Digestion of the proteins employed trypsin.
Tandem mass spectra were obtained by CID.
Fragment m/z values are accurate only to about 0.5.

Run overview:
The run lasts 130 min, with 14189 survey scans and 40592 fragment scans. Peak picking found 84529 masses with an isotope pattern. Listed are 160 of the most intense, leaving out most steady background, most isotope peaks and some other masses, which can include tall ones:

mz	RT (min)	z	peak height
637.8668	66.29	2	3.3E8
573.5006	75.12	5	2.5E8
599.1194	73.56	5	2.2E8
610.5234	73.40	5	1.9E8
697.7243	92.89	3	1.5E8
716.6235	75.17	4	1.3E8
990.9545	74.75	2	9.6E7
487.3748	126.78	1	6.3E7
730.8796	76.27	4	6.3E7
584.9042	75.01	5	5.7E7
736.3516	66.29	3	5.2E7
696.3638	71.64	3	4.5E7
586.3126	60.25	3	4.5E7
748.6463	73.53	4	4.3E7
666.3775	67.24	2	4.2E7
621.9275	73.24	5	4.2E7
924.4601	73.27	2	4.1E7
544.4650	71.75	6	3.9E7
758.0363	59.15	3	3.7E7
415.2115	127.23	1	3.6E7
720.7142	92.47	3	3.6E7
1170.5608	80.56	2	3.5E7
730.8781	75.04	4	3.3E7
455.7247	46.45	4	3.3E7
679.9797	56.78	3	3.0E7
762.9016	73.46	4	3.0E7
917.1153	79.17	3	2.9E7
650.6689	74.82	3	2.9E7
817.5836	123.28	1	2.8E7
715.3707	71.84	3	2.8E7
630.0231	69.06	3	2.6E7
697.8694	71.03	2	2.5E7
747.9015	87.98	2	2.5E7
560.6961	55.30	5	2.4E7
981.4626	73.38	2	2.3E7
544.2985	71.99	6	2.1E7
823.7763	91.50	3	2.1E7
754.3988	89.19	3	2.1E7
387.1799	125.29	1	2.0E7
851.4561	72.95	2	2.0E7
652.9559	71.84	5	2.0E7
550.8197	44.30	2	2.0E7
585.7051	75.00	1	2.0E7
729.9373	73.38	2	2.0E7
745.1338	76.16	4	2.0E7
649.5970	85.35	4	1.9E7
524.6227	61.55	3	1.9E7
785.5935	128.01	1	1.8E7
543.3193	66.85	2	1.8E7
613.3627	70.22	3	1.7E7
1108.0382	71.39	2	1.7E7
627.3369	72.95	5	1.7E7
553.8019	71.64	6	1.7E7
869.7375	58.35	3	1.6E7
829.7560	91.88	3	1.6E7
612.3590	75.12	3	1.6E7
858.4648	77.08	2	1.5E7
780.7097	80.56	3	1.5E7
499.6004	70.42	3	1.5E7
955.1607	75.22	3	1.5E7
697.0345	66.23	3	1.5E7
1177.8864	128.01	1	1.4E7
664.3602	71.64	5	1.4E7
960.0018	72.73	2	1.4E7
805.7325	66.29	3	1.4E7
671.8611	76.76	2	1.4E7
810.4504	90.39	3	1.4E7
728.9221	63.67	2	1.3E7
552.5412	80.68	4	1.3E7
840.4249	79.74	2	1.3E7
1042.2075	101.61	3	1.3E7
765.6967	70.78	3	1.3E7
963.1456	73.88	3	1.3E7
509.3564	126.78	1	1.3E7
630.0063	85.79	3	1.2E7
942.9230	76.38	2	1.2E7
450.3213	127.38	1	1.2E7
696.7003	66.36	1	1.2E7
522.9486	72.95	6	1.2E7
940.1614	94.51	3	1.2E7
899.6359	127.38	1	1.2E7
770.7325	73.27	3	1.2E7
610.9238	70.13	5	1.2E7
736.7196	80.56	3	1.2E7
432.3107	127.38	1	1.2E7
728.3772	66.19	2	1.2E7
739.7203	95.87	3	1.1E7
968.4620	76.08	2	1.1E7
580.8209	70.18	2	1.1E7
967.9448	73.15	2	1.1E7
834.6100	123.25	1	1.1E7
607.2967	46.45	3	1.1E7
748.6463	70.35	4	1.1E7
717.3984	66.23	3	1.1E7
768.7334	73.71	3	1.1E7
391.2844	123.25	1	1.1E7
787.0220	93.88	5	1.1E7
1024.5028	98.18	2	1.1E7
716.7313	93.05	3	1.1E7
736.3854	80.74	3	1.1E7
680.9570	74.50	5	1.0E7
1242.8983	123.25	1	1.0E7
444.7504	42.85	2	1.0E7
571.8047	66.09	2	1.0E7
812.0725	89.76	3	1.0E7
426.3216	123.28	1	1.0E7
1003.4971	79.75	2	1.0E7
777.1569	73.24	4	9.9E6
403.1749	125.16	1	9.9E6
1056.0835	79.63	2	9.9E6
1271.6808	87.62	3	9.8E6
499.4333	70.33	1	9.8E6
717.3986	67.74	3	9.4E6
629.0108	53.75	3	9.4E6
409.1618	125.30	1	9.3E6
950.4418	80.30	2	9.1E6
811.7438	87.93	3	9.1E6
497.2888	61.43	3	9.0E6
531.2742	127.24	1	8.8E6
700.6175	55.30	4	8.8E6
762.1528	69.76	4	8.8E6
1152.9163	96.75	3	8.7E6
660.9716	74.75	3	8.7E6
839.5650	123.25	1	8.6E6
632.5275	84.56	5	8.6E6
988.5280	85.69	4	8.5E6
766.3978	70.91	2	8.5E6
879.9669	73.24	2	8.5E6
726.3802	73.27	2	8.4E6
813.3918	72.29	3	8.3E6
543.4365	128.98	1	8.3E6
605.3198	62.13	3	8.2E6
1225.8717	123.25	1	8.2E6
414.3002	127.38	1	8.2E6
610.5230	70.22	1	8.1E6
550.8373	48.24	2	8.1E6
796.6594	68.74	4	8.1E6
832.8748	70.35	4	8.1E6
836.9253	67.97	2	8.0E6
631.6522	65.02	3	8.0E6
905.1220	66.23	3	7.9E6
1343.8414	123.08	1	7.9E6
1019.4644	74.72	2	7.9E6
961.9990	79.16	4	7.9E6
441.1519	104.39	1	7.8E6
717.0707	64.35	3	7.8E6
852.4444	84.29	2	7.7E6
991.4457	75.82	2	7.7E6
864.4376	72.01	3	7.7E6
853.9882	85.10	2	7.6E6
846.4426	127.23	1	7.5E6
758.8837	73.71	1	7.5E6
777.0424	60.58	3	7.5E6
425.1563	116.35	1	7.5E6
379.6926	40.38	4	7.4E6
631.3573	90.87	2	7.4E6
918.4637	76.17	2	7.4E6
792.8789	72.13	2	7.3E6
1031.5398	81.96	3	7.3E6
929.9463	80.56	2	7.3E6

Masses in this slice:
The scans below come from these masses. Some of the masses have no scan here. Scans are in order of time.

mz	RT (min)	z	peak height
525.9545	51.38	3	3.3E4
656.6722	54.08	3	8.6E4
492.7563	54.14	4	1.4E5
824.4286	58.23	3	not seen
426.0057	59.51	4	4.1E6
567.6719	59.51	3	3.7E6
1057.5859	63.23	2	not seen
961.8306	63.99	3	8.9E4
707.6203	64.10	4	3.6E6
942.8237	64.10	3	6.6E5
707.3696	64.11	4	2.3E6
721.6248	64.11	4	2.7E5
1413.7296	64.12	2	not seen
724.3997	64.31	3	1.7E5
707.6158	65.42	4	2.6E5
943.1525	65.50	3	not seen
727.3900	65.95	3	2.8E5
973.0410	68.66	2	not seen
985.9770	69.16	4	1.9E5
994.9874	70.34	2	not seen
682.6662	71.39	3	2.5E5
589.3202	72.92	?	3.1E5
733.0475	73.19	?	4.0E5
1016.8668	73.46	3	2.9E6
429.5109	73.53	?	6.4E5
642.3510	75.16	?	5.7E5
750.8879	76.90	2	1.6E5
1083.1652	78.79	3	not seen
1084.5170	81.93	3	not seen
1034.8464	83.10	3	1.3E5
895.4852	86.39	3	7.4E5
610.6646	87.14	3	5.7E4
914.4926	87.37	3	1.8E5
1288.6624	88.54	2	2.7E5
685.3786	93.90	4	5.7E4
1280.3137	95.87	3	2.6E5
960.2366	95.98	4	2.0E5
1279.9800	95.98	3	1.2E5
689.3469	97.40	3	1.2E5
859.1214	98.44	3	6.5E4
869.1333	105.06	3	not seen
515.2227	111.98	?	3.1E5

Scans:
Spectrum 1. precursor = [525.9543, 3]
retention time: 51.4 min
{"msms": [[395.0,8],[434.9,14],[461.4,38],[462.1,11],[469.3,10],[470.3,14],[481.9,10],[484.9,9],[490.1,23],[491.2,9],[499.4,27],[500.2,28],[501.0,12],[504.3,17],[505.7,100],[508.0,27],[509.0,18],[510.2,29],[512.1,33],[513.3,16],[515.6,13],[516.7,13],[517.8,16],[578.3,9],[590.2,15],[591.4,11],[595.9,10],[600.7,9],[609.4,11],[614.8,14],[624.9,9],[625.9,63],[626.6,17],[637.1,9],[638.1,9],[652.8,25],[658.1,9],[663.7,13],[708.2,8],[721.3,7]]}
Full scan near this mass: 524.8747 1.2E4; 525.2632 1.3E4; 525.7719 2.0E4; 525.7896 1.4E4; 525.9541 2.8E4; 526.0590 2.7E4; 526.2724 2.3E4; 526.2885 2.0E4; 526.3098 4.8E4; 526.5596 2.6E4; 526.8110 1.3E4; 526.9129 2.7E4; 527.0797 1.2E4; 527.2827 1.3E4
Identified fragments: no ion series assigned
Best match: none found

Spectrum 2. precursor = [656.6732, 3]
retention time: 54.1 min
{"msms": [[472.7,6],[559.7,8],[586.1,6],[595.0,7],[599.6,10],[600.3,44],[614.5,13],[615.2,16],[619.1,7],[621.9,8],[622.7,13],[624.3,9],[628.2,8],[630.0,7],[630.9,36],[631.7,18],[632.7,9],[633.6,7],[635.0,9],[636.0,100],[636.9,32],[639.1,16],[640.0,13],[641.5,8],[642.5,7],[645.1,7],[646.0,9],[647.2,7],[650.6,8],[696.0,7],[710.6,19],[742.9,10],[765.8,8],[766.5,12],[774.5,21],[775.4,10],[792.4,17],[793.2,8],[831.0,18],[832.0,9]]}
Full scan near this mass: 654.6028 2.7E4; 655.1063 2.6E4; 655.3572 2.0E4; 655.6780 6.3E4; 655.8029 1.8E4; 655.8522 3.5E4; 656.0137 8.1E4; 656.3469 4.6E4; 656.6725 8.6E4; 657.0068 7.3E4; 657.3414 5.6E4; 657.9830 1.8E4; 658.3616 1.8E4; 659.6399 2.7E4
Identified fragments: 472.7 = y9²⁺; 710.6 = y13²⁺; 774.5 = y14²⁺ +Q; 831.0 = y15²⁺ +L; 600.3 = y16³⁺ +H
Best match: LGHLQSSWDTLREAAAGR
Estimated confidence: 0.90

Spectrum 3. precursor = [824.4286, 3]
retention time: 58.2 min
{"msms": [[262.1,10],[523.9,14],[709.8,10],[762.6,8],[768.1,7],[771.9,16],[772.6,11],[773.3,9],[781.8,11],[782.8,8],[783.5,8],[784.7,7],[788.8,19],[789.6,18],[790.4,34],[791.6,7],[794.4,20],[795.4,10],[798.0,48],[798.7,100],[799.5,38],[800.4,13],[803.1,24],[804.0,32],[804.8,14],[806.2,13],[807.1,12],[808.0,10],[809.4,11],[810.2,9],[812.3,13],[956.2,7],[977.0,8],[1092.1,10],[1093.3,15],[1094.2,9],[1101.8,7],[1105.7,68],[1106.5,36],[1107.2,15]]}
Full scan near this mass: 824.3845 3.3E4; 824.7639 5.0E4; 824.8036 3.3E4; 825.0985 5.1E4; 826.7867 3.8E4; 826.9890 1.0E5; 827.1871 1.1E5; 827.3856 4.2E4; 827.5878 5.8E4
Identified fragments: 262.1 = y2 +SR; 523.9 = y9²⁺; 709.8 = y12²⁺ +RSE; 1101.8 = y19²⁺; 768.1 = y20³⁺ +V; 956.2 = b16²⁺; 1105.7 = b19²⁺ +VAE
Best match: [+57.0215]-LVILEGELERSEERAEVAESR
Estimated confidence: 0.30

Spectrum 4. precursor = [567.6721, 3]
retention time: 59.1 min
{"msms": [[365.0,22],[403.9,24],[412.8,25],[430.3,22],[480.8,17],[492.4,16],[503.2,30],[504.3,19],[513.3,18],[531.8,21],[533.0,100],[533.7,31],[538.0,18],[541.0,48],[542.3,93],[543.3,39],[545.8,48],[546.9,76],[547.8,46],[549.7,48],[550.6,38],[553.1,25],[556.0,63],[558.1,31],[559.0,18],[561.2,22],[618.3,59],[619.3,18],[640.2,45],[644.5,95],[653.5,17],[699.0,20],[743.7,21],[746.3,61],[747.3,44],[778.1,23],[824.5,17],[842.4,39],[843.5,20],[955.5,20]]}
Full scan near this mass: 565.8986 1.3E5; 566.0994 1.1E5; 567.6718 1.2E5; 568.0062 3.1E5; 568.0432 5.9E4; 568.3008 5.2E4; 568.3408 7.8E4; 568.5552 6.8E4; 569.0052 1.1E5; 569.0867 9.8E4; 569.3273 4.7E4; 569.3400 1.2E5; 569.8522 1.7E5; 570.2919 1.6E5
Identified fragments: 503.2 = y4; 618.3 = y5 +D; 746.3 = y6 +Q; 430.3 = y7²⁺ +L; 480.8 = y8²⁺ +T; 640.2 = b6; 842.4 = b8 +TT; 955.5 = b9 +L; 542.3 = b10²⁺ +Q; 778.1 = b14²⁺; 412.8 = b8-H2O²⁺; 619.3 = y5 iso1; 843.5 = b8 iso1
Best match: GLRTIVTTLQDSIRK
Estimated confidence: 0.99

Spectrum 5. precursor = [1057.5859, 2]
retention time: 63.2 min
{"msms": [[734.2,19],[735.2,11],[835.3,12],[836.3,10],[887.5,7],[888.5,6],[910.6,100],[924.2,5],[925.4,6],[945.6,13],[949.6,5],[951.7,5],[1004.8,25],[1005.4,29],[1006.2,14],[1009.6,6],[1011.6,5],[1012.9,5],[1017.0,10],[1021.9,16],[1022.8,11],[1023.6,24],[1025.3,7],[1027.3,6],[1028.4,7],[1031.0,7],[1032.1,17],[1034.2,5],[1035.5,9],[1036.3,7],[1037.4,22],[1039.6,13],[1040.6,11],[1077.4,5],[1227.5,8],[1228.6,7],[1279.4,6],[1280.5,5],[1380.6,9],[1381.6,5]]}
Identified fragments: 887.5 = y8; 1227.5 = b10; 1228.6 = b10 iso1
Best match: TNLLQVC[+57.0215]ERIPTISTQLK
Estimated confidence: 0.60

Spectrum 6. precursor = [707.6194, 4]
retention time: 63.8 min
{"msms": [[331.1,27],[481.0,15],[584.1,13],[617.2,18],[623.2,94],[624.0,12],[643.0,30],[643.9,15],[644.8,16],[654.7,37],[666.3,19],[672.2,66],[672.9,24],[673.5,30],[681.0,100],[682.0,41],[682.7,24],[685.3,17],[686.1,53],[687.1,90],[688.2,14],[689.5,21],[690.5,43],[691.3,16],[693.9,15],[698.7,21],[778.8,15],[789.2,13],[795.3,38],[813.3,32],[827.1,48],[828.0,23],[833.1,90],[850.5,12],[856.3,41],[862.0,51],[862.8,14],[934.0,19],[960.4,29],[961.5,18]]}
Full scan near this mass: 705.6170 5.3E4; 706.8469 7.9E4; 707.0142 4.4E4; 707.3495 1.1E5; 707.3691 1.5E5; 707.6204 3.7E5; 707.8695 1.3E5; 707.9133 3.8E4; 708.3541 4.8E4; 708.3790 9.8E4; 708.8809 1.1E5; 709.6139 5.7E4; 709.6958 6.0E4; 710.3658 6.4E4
Identified fragments: 331.1 = y3 +SPK; 685.3 = y6 +LQL; 813.3 = y7 +Q; 960.4 = y8 +F; 643.0 = b11²⁺; 934.0 = b16²⁺; 623.2 = b16³⁺; 672.2 = b17³⁺ +F; 862.0 = b22³⁺; 795.3 = b20³⁺ or y7-H2O; 961.5 = y8 iso1
Best match: FTHLGHILTYTPQNNEFQLQLSPK as its M+1 isotope
Estimated confidence: 0.55

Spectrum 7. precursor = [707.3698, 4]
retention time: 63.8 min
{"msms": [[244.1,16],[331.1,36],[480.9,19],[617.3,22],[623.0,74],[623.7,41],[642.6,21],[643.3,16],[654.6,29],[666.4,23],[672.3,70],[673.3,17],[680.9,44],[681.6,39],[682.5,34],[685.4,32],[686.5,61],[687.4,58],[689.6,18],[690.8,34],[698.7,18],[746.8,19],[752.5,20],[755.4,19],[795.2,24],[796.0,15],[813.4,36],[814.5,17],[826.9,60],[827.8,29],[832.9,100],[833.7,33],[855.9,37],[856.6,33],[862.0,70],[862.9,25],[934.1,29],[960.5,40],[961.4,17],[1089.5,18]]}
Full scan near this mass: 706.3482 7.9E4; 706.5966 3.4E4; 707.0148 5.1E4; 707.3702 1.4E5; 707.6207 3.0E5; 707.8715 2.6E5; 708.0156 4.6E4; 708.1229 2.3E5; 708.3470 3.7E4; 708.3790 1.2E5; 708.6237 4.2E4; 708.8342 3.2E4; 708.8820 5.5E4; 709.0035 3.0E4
Identified fragments: 244.1 = y2 +PK; 331.1 = y3 +S; 685.4 = y6 +LQL; 813.4 = y7 +Q; 960.5 = y8 +F; 480.9 = y8²⁺; 1089.5 = y9 +E; 642.6 = b11²⁺; 755.4 = b13²⁺ +PQ; 934.1 = b16²⁺ +NNE; 623.0 = b16³⁺; 672.3 = b17³⁺ +F; 752.5 = b19³⁺ +QL; 795.2 = b20³⁺ +Q; 832.9 = b21³⁺ +L; 862.0 = b22³⁺ +S; 814.5 = y7 iso1; 961.4 = y8 iso1
Best match: FTHLGHILTYTPQNNEFQLQLSPK
Estimated confidence: 0.90

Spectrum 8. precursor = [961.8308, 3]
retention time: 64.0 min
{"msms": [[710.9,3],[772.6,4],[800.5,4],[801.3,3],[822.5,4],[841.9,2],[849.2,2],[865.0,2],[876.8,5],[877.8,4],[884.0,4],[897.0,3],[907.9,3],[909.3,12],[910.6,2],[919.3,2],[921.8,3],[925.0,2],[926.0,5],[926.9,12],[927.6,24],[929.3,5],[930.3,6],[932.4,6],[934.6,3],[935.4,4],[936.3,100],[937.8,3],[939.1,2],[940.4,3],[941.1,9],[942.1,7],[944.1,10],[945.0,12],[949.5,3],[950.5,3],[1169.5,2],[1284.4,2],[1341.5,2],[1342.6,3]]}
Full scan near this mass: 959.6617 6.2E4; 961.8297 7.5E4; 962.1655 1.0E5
Identified fragments: no ion series assigned
Best match: no reliable match

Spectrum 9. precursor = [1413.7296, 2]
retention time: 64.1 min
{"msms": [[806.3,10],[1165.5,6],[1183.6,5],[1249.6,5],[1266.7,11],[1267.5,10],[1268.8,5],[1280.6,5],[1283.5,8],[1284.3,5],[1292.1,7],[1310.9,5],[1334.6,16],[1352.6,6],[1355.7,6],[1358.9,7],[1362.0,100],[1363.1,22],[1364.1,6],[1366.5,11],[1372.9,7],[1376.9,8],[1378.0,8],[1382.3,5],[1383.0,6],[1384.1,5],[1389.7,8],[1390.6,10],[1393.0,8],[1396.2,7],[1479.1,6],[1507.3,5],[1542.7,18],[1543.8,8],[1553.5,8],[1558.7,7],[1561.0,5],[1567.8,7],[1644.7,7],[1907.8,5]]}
Identified fragments: 1542.7 = y13; 1907.8 = y16 +TYT; 806.3 = b7; 1183.6 = b10 +LTY; 1165.5 = b10-H2O; 1266.7 = b11-H2O; 1267.5 = b11-H2O iso1; 1543.8 = y13 iso1
Best match: FTHLGHILTYTPQNNEFQLQLSPK
Estimated confidence: 0.60

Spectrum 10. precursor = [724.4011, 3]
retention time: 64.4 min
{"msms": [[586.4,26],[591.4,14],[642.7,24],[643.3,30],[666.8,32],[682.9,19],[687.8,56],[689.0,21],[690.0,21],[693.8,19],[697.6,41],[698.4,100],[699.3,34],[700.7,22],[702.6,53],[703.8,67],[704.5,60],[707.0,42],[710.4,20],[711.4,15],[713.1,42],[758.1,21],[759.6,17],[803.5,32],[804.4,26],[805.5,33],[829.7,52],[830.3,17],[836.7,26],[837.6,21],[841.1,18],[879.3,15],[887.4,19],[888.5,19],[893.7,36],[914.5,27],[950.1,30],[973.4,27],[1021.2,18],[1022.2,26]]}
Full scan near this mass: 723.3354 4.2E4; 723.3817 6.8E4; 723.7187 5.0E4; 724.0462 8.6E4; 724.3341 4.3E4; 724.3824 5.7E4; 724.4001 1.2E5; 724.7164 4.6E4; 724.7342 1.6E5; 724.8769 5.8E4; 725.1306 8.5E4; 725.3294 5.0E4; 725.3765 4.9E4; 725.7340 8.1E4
Identified fragments: 887.4 = y8; 893.7 = y15²⁺; 950.1 = y16²⁺ +L; 586.4 = b9²⁺
Best match: [+57.0215]-TNLLQVC[+57.0215]ERIPTISTQLK
Estimated confidence: 0.35

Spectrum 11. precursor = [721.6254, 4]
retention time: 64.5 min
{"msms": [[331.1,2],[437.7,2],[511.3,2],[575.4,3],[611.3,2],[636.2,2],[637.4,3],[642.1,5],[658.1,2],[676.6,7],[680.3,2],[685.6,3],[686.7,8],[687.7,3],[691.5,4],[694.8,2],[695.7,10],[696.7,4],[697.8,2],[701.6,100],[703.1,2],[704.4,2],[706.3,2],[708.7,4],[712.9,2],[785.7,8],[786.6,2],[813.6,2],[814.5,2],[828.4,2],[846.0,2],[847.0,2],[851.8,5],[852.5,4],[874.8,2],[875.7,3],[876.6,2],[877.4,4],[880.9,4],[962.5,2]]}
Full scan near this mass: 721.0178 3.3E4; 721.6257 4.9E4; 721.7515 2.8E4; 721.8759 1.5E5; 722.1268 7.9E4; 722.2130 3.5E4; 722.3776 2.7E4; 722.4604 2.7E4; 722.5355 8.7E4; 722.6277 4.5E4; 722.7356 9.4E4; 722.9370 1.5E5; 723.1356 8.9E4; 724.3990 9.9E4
Identified fragments: no ion series assigned
Best match: not identified

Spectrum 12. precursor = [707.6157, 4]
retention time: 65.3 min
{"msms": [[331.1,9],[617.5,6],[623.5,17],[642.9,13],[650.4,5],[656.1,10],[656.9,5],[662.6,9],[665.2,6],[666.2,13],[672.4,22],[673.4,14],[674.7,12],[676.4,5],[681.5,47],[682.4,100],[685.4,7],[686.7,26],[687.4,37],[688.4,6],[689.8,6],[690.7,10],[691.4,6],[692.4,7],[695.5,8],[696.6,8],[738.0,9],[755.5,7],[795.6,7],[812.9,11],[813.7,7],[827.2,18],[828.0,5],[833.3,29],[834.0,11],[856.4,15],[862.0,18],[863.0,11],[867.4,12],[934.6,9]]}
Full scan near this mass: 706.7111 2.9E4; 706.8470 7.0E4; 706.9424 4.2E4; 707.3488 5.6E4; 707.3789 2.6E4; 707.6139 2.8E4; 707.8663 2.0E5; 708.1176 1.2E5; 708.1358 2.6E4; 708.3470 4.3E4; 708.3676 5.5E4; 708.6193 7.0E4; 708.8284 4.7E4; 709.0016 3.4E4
Against scan 7, the neutral mass is about 0.98 Da heavier. The peaks in common include that scan's b11²⁺, b13²⁺, b16²⁺, b16³⁺, b21³⁺, y3 and y6.
Identified fragments: 331.1 = y3 +SPK; 685.4 = y6 +LQL; 642.9 = b11²⁺; 691.4 = b12²⁺ +P; 755.5 = b13²⁺ +Q; 812.9 = b14²⁺ +N[+0.9840]; 934.6 = b16²⁺ +NE; 623.5 = b16³⁺; 833.3 = b21³⁺; 682.4 = b12-H2O²⁺
Best match: FTHLGHILTYTPQN[+0.9840]NEFQLQLSPK
Estimated confidence: 0.50
Could also be: FTHLGHILTYTPQNN[+0.9840]EFQLQLSPK [0.20]; FTHLGHILTYTPQ[+0.9840]NNEFQLQLSPK [0.10]

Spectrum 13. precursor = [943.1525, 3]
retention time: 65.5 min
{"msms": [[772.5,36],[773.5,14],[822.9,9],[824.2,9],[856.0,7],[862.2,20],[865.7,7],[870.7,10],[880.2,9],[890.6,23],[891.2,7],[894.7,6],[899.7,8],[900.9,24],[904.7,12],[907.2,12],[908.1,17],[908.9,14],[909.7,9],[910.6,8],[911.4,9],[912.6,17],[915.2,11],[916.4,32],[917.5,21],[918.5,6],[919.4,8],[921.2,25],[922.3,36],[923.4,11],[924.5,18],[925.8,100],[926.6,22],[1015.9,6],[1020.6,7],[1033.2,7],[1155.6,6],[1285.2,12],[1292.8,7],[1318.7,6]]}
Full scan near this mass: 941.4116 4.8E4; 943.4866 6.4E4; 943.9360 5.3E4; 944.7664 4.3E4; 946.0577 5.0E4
Identified fragments: 1318.7 = y11; 772.5 = y13²⁺ +PQ; 822.9 = y14²⁺ +T; 904.7 = y15²⁺ +Y; 919.4 = b8; 1020.6 = b9 +T; 1292.8 = b22²⁺; 925.8 = b16-H2O²⁺
Best match: FTHLGHILTYTPQNN[+0.9840]EFQLQLSPK
Estimated confidence: 0.25
Could also be: FTHLGHILTYTPQN[+0.9840]NEFQLQLSPK [0.20]; FTHLGHILTYTPQNNEFQ[+0.9840]LQLSPK [0.10]; FTHLGHILTYTPQNNEFQLQ[+0.9840]LSPK [0.10]

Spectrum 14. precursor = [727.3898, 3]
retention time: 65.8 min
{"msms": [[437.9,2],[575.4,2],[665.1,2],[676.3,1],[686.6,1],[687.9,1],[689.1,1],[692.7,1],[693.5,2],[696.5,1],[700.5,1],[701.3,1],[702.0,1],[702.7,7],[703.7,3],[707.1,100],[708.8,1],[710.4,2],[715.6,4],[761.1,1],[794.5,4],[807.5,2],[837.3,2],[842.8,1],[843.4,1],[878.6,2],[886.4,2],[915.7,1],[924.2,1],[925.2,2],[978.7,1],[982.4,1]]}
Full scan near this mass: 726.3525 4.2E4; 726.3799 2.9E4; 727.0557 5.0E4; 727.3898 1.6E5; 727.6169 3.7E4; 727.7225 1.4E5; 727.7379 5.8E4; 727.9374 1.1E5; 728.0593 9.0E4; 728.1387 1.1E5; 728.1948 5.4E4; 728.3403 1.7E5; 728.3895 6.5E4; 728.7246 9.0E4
Identified fragments: no ion series assigned
Best match: IRDQLQTISSSYQTLLDAK
Estimated confidence: 0.60

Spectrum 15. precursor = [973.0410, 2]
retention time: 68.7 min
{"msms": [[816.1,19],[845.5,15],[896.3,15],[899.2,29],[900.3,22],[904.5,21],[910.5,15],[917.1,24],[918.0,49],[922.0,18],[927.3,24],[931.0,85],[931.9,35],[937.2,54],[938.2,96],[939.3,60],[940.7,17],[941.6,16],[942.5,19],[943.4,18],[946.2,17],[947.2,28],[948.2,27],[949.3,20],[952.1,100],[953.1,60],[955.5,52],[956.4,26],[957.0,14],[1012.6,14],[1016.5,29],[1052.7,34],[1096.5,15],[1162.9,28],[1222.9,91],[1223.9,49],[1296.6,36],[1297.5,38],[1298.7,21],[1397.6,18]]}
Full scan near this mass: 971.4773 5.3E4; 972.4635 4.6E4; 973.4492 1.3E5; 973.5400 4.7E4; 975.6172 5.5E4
Identified fragments: 1296.6 = y12; 1397.6 = y13 +T
Best match: TFVSITPAEVGVLVGKD[+57.0215]R
Estimated confidence: 0.15
Could also be: TFVSITPAEVGVLVGK[+57.0215]DR [0.10]; TFVSITPAE[+57.0215]VGVLVGKDR [0.10]

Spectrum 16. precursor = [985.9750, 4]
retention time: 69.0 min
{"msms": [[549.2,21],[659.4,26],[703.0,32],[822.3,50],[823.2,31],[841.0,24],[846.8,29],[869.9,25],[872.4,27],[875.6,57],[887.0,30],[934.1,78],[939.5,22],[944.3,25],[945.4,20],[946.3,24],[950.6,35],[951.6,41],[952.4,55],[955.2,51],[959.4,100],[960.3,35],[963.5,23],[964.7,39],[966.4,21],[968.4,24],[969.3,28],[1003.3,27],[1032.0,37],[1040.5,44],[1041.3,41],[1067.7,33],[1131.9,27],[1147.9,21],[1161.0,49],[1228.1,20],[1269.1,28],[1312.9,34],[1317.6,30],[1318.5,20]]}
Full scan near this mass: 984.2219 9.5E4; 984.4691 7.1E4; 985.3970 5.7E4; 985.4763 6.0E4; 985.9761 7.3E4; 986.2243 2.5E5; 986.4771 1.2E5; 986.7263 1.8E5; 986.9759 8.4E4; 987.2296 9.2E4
Identified fragments: 549.2 = y5; 822.3 = y7 +C[+57.0215]L; 1317.6 = y12; 659.4 = y12²⁺; 703.0 = y13²⁺ +S; 841.0 = b16²⁺; 1032.0 = b20²⁺; 1067.7 = b21²⁺ +A; 1147.9 = b22²⁺ +C[+57.0215]; 1269.1 = b25²⁺ +GGE; 1312.9 = b26²⁺ +S; 875.6 = b26³⁺; 1040.5 = b31³⁺; 1131.9 = b33³⁺ +C[+57.0215]L; 823.2 = y7 iso1; 1318.5 = y12 iso1
Best match: EELAVHGLLESSSEKAPVSVAC[+57.0215]GGESPLDGIC[+57.0215]LSEADK
Estimated confidence: 0.90

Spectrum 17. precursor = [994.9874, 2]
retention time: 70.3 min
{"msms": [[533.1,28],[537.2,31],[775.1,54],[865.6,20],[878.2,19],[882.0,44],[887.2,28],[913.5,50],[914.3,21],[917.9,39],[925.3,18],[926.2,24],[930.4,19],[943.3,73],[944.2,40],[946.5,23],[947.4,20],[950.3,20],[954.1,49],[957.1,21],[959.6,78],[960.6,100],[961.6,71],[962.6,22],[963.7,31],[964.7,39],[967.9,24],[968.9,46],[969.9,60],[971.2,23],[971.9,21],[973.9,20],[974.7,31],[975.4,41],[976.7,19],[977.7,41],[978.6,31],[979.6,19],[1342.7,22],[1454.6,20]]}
Identified fragments: 964.7 = y8; 1342.7 = y11 +HQL; 865.6 = b14²⁺; 946.5 = y8-H2O
Best match: SMQNWHQLENLSNFIK
Estimated confidence: 0.60

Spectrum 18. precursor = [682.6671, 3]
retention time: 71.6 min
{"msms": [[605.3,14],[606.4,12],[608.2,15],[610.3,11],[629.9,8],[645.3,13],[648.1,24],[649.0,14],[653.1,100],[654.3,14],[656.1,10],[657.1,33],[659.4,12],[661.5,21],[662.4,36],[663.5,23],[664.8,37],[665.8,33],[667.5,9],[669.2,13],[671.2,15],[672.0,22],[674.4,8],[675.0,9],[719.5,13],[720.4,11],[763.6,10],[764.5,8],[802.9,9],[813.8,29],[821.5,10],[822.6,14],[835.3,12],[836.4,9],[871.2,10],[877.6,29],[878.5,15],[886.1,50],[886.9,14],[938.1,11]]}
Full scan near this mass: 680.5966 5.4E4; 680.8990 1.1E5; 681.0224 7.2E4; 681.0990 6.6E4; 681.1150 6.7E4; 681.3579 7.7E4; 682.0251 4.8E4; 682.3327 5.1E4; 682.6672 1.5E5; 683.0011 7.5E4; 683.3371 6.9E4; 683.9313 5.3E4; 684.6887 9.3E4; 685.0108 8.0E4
Identified fragments: 608.2 = y5; 835.3 = y7 +NL; 672.0 = y11²⁺; 886.1 = y14²⁺ +QNW; 763.6 = b12²⁺
Best match: [+57.0215]-SMQNWHQLENLSNFIK
Estimated confidence: 0.60
Could also be: SM[+57.0215]QNWHQLENLSNFIK [0.10]

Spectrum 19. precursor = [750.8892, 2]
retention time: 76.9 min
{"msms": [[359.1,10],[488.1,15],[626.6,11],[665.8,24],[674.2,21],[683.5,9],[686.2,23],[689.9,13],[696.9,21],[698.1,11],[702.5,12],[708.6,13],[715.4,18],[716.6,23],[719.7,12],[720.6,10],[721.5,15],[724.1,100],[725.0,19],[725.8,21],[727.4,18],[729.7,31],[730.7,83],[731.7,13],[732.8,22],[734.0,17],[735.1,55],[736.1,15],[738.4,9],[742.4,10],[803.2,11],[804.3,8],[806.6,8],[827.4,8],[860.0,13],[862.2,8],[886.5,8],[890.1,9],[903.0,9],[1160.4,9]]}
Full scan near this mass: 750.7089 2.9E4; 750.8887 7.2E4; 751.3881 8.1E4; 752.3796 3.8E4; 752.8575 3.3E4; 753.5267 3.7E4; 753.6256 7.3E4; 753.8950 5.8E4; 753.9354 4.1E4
Identified fragments: 359.1 = y3 +IAR; 488.1 = y4 +E; 674.2 = y5 +W; 803.2 = y6 +E; 1160.4 = y9 +DEL; 827.4 = b7
Best match: [+57.0215]-ALVDELEWEIAR
Estimated confidence: 0.25

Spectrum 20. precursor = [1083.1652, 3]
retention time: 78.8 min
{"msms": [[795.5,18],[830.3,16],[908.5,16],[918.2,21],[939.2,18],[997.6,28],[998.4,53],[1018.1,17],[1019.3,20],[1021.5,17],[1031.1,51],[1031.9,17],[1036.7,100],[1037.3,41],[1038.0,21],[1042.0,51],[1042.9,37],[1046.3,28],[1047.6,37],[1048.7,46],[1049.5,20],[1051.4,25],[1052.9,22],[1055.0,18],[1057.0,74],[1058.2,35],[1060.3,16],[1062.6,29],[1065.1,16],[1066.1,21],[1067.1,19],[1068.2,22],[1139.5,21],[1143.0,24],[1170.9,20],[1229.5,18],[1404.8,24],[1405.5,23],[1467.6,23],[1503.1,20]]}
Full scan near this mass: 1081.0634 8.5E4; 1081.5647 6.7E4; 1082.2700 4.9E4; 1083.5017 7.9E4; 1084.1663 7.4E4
Identified fragments: 908.5 = y8; 1139.5 = y10 +AC[+57.0215]; 830.3 = y14²⁺; 1404.8 = y24²⁺; 998.4 = y26³⁺ +LA; 795.5 = b14²⁺; 1055.0 = b18²⁺; 1170.9 = b20²⁺ +AC[+57.0215]; 1467.6 = b25²⁺; 1503.1 = b26²⁺ +A; 1051.4 = y9-NH3
Best match: [+57.0215]-TPLAGQQFTSRDDDPYC[+57.0215]VAC[+57.0215]FGELFAPK
Estimated confidence: 0.30

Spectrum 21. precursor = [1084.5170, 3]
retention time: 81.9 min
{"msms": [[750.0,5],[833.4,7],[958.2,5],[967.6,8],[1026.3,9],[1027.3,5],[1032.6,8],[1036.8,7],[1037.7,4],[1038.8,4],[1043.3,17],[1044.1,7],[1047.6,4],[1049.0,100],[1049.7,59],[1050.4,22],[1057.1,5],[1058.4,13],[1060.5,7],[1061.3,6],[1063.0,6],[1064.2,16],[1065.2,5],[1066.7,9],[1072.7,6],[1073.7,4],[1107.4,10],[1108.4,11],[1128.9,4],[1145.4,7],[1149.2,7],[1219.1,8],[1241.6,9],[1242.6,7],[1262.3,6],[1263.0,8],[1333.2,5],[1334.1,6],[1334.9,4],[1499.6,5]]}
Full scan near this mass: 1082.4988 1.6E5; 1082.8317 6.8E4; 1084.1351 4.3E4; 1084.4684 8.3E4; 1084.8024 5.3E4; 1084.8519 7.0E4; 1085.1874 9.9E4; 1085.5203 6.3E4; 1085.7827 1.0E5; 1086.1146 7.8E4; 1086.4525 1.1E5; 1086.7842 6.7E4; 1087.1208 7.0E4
Identified fragments: 1026.3 = y8; 750.0 = y12²⁺; 1072.7 = y18²⁺; 1241.6 = y21²⁺ +PQL; 1107.4 = b10; 833.4 = b15²⁺; 1108.4 = y9-NH3; 1027.3 = y8 iso1
Best match: QVVEEPSPQLPADQFSPEFVDFTSQC[+57.0215]LR as its M+1 isotope
Estimated confidence: 0.35

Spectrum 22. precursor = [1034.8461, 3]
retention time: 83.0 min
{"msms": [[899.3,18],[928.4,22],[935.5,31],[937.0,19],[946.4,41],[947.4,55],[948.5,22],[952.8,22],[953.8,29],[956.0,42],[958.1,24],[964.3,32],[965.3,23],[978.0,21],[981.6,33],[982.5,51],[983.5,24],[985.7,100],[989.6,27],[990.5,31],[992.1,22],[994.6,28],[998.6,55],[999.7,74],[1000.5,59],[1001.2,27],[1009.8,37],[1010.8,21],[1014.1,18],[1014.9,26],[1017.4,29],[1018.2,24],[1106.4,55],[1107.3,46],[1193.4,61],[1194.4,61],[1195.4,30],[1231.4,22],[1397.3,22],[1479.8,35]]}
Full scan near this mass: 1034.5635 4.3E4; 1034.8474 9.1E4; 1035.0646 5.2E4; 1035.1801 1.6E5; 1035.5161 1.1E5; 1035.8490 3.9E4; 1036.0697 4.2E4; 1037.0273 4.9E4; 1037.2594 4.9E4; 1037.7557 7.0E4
Identified fragments: 1106.4 = y9; 1193.4 = y10 +S; 994.6 = b9; 899.3 = b17²⁺; 1397.3 = b26²⁺; 1107.3 = y9 iso1
Best match: LHDC[+57.0215]GLQGLVASLSEESISPQLC[+57.0215]QGLYK
Estimated confidence: 0.60

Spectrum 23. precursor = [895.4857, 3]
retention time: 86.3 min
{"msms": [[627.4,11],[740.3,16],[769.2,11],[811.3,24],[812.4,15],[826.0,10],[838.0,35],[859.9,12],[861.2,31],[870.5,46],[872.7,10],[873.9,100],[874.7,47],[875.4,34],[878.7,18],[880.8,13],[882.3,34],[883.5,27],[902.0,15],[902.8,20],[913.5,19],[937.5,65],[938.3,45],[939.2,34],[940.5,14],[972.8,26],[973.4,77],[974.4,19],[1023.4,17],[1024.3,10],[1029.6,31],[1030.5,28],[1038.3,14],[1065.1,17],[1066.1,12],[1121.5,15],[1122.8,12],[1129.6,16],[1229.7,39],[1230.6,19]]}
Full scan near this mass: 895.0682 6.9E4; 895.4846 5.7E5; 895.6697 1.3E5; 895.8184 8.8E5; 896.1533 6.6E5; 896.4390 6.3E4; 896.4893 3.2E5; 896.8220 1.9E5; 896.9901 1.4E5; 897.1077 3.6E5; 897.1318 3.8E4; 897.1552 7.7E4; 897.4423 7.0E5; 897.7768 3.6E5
Identified fragments: 838.0 = y15²⁺; 873.9 = y16²⁺ +A; 902.0 = y17²⁺ +G; 937.5 = y18²⁺ +A; 1029.6 = y20²⁺ +IA; 1065.1 = y21²⁺ +A; 1129.6 = y22²⁺ +E; 1229.7 = y24²⁺ +AE; 627.4 = b6; 740.3 = b7 +I; 811.3 = b8 +A; 882.3 = b9 +A; 972.8 = y19²⁺ or b20-H2O²⁺; 812.4 = b8 iso1
Best match: IIAEEAIAAGAPVEALKDSLGEELFK
Estimated confidence: 0.90

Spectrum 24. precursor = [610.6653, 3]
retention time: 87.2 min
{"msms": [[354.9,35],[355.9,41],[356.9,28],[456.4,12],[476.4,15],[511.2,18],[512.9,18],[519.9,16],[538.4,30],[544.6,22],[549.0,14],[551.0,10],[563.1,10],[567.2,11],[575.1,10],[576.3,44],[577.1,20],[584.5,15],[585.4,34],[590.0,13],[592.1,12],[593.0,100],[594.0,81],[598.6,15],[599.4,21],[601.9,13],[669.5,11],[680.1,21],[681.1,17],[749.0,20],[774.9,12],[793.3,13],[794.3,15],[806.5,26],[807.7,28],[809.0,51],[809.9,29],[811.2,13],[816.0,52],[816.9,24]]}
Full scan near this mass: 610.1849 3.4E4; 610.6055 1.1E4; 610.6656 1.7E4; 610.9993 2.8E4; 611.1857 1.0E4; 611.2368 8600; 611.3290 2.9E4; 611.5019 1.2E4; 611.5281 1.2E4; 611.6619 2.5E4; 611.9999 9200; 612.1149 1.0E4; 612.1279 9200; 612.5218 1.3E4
Identified fragments: no ion series assigned
Best match: not identified

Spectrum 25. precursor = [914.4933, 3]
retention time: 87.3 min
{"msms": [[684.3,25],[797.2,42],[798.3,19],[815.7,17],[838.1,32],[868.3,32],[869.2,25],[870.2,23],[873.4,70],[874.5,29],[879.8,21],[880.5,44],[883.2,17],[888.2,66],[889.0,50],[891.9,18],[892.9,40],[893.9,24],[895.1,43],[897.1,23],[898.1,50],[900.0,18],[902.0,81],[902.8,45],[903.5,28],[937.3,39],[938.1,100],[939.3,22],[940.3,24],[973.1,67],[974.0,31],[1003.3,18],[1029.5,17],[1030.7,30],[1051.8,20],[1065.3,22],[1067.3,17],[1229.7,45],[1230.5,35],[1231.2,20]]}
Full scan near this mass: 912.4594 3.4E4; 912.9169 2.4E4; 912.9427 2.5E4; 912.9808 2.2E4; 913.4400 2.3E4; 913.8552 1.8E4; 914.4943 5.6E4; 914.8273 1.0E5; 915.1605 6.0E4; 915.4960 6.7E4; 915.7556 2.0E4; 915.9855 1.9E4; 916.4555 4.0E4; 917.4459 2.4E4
Identified fragments: 838.1 = y15²⁺; 873.4 = y16²⁺ +A; 902.0 = y17²⁺ +G; 937.3 = y18²⁺ +A; 973.1 = y19²⁺ +A; 1029.5 = y20²⁺ +I; 1065.3 = y21²⁺ +A; 1229.7 = y24²⁺ +AEE; 684.3 = b6; 797.2 = b7 +I; 868.3 = b8 +A; 1067.3 = b11 +AGA; 798.3 = b7 iso1
Best match: [+57.0215]-IIAEEAIAAGAPVEALKDSLGEELFK
Estimated confidence: 0.35

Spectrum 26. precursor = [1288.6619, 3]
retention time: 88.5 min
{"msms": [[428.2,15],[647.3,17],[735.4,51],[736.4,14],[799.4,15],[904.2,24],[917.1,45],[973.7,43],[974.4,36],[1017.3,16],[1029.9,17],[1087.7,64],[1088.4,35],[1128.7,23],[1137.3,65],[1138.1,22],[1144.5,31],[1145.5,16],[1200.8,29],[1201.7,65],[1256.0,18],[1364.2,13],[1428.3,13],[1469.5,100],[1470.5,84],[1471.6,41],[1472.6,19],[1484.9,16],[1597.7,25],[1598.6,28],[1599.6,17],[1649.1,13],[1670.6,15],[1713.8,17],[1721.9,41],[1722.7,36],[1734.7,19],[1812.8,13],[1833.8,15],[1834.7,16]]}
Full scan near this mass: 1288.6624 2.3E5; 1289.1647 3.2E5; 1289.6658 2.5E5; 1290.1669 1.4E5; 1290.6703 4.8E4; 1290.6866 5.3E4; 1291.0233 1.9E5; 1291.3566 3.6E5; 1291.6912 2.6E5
Identified fragments: 1833.8 = y16; 1201.7 = b11; 1144.5 = b21²⁺; 1200.8 = b22²⁺ +I; 799.4 = b7-H2O; 1088.4 = b10 or y19²⁺; 1834.7 = y16 iso1
Best match: LEDVNVFALSIQGAN[+0.9840]NTQLEEIVSYPPEQTISTLK as its M+2 isotope
Estimated confidence: 0.25
Could also be: LEDVNVFALSIQGANN[+0.9840]TQLEEIVSYPPEQTISTLK as its M+2 isotope [0.10]

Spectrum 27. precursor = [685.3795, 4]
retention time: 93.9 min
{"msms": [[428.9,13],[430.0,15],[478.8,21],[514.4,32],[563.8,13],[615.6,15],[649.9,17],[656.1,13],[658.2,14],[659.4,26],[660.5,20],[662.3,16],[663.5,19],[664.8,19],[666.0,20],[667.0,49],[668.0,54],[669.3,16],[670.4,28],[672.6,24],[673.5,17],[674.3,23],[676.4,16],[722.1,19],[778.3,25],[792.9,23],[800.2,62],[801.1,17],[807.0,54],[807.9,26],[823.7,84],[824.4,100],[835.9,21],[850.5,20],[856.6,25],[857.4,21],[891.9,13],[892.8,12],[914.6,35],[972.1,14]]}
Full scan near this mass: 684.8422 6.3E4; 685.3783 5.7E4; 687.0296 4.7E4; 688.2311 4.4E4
Identified fragments: no ion series assigned
Best match: none found

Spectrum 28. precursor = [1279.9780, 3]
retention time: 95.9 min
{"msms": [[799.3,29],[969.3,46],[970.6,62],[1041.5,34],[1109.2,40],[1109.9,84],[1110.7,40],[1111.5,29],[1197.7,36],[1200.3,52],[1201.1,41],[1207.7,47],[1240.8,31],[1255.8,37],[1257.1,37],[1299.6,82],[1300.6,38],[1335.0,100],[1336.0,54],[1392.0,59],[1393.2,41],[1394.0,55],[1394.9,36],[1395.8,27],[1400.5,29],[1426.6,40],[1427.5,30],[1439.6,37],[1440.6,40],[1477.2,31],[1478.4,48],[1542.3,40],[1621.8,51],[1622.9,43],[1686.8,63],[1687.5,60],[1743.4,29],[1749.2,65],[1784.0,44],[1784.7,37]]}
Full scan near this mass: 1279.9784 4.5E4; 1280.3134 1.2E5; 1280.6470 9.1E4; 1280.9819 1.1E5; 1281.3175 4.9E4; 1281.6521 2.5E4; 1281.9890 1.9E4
Identified fragments: 799.3 = y7; 1240.8 = y12; 1439.6 = y14 +QA; 1335.0 = y25²⁺; 1477.2 = y28²⁺ +TAI; 1621.8 = y30²⁺ +C[+57.0215]E; 1686.8 = y31²⁺ +E; 1200.3 = b22²⁺; 1784.0 = b34²⁺; 1299.6 = b24²⁺ or y24²⁺; 1440.6 = y14 iso1
Best match: APGQLEC[+57.0215]ETAIAALNSC[+57.0215]LRDLDQASLAAVSQQLAPR
Estimated confidence: 0.90

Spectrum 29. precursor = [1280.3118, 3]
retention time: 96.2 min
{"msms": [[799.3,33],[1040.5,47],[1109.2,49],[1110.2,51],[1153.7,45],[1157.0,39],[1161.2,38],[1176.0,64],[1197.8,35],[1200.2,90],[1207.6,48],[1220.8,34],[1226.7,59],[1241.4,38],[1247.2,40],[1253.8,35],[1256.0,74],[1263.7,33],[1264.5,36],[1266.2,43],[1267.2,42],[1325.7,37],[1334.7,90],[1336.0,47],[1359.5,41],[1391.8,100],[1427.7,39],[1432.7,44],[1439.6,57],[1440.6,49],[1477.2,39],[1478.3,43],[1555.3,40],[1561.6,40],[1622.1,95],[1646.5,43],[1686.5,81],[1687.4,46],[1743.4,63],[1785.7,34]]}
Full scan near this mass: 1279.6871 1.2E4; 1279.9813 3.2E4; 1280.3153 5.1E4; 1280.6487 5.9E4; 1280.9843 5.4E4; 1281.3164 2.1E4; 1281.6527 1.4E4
Identified fragments: 799.3 = y7; 1040.5 = y10 +AAV; 1153.7 = y11 +L; 1439.6 = y14 +QAS; 1263.7 = y23²⁺; 1334.7 = y25²⁺ +AA; 1477.2 = y28²⁺ +TAI; 1622.1 = y30²⁺ +C[+57.0215]E; 1686.5 = y31²⁺ +E; 1241.4 = b12; 1200.2 = b22²⁺; 1264.5 = b23²⁺ +Q; 1440.6 = y14 iso1
Best match: APGQLEC[+57.0215]ETAIAALNSC[+57.0215]LRDLDQASLAAVSQQLAPR as its M+1 isotope
Estimated confidence: 0.40
Could also be: APGQLEC[+57.0215]ETAIAALNSC[+57.0215]LRDLDQ[+0.9840]ASLAAVSQQLAPR [0.20]; APGQLEC[+57.0215]ETAIAALN[+0.9840]SC[+57.0215]LRDLDQASLAAVSQQLAPR [0.15]

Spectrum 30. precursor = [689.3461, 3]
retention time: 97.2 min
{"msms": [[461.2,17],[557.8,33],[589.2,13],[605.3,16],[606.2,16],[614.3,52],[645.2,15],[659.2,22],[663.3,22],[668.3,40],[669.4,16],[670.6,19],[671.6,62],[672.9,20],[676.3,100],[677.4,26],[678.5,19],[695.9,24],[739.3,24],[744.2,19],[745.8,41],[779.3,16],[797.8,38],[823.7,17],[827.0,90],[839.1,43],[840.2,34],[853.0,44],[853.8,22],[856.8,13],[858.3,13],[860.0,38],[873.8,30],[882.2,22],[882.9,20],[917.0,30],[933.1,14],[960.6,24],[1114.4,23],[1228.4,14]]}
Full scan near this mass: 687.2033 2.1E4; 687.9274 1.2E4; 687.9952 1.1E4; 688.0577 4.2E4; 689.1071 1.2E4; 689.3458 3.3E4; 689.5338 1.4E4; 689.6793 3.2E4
Identified fragments: no ion series assigned
Best match: no reliable match

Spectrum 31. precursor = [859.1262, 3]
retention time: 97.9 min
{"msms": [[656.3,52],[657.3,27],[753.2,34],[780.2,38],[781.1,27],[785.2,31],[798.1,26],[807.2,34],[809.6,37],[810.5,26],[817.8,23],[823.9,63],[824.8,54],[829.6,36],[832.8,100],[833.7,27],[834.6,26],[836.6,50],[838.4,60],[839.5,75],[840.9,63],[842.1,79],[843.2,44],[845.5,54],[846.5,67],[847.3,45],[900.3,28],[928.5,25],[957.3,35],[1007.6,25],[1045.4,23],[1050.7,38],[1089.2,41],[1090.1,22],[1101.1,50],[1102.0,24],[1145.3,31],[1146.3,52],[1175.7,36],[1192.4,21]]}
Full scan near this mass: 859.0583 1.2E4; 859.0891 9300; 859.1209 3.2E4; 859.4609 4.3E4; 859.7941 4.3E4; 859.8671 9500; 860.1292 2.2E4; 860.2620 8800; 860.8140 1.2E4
Identified fragments: 656.3 = y6; 785.2 = y7 +E; 900.3 = y8 +D; 957.3 = y9 +G; 753.2 = b14²⁺; 838.4 = b16²⁺ +LG; 1101.1 = b21²⁺; 657.3 = y6 iso1
Best match: [+57.0215]-LQPGPVGLLDTIEDLGDEPALSLR
Estimated confidence: 0.35

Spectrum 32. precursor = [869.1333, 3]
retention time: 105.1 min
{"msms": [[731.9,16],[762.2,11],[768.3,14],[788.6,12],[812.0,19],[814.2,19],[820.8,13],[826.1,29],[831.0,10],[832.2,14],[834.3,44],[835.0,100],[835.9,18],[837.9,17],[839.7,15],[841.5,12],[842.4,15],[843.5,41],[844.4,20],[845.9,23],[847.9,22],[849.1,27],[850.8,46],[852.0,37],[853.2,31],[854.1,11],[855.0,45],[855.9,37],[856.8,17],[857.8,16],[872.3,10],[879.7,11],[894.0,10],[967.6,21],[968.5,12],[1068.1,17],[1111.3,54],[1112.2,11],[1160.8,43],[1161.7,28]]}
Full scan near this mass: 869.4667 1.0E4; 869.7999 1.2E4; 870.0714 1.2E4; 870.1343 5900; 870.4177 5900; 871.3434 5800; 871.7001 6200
Identified fragments: 731.9 = y15²⁺; 788.6 = y16²⁺ +L; 967.6 = y20²⁺; 1111.3 = y23²⁺ +SSL; 1160.8 = y24²⁺ +V; 843.5 = b16²⁺; 842.4 = b8-H2O
Best match: [+57.0215]-DLVSSLTSGLLTIGDRFGGALDAAAK
Estimated confidence: 0.25
Could also be: D[+57.0215]LVSSLTSGLLTIGDRFGGALDAAAK [0.10]

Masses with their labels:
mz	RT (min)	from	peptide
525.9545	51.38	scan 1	no label
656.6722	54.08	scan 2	LGHLQSSWDTLREAAAGR
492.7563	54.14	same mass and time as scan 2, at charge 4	LGHLQSSWDTLREAAAGR
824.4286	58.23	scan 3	[+57.0215]-LVILEGELERSEERAEVAESR (only a guess)
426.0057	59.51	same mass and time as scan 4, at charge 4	GLRTIVTTLQDSIRK
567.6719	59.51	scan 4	GLRTIVTTLQDSIRK
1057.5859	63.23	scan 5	TNLLQVC[+57.0215]ERIPTISTQLK (uncertain)
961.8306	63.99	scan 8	no label
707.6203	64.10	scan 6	FTHLGHILTYTPQNNEFQLQLSPK as its M+1 isotope (uncertain)
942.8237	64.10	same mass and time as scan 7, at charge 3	FTHLGHILTYTPQNNEFQLQLSPK
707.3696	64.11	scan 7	FTHLGHILTYTPQNNEFQLQLSPK
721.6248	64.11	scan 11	no label
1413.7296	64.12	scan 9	FTHLGHILTYTPQNNEFQLQLSPK (uncertain)
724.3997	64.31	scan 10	[+57.0215]-TNLLQVC[+57.0215]ERIPTISTQLK (only a guess)
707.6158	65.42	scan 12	FTHLGHILTYTPQN[+0.9840]NEFQLQLSPK (site uncertain)
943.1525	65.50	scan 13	FTHLGHILTYTPQNN[+0.9840]EFQLQLSPK (only a guess)
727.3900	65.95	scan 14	IRDQLQTISSSYQTLLDAK (uncertain)
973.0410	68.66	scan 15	TFVSITPAEVGVLVGKD[+57.0215]R (only a guess)
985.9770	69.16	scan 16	EELAVHGLLESSSEKAPVSVAC[+57.0215]GGESPLDGIC[+57.0215]LSEADK
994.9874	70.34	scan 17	SMQNWHQLENLSNFIK (uncertain)
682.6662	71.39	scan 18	[+57.0215]-SMQNWHQLENLSNFIK (uncertain)
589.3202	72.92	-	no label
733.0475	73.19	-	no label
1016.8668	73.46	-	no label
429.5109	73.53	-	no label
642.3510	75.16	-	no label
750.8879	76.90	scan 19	[+57.0215]-ALVDELEWEIAR (only a guess)
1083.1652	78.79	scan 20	[+57.0215]-TPLAGQQFTSRDDDPYC[+57.0215]VAC[+57.0215]FGELFAPK (only a guess)
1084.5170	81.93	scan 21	QVVEEPSPQLPADQFSPEFVDFTSQC[+57.0215]LR as its M+1 isotope (only a guess)
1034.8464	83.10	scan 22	LHDC[+57.0215]GLQGLVASLSEESISPQLC[+57.0215]QGLYK (uncertain)
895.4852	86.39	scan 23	IIAEEAIAAGAPVEALKDSLGEELFK
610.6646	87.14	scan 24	no label
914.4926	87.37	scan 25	[+57.0215]-IIAEEAIAAGAPVEALKDSLGEELFK (only a guess)
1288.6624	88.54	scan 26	LEDVNVFALSIQGAN[+0.9840]NTQLEEIVSYPPEQTISTLK as its M+2 isotope (only a guess)
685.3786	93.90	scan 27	no label
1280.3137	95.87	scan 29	APGQLEC[+57.0215]ETAIAALNSC[+57.0215]LRDLDQASLAAVSQQLAPR as its M+1 isotope (only a guess)
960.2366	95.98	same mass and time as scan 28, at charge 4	APGQLEC[+57.0215]ETAIAALNSC[+57.0215]LRDLDQASLAAVSQQLAPR
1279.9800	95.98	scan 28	APGQLEC[+57.0215]ETAIAALNSC[+57.0215]LRDLDQASLAAVSQQLAPR
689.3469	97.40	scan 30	no label
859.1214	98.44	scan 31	[+57.0215]-LQPGPVGLLDTIEDLGDEPALSLR (only a guess)
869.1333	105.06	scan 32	[+57.0215]-DLVSSLTSGLLTIGDRFGGALDAAAK (only a guess)
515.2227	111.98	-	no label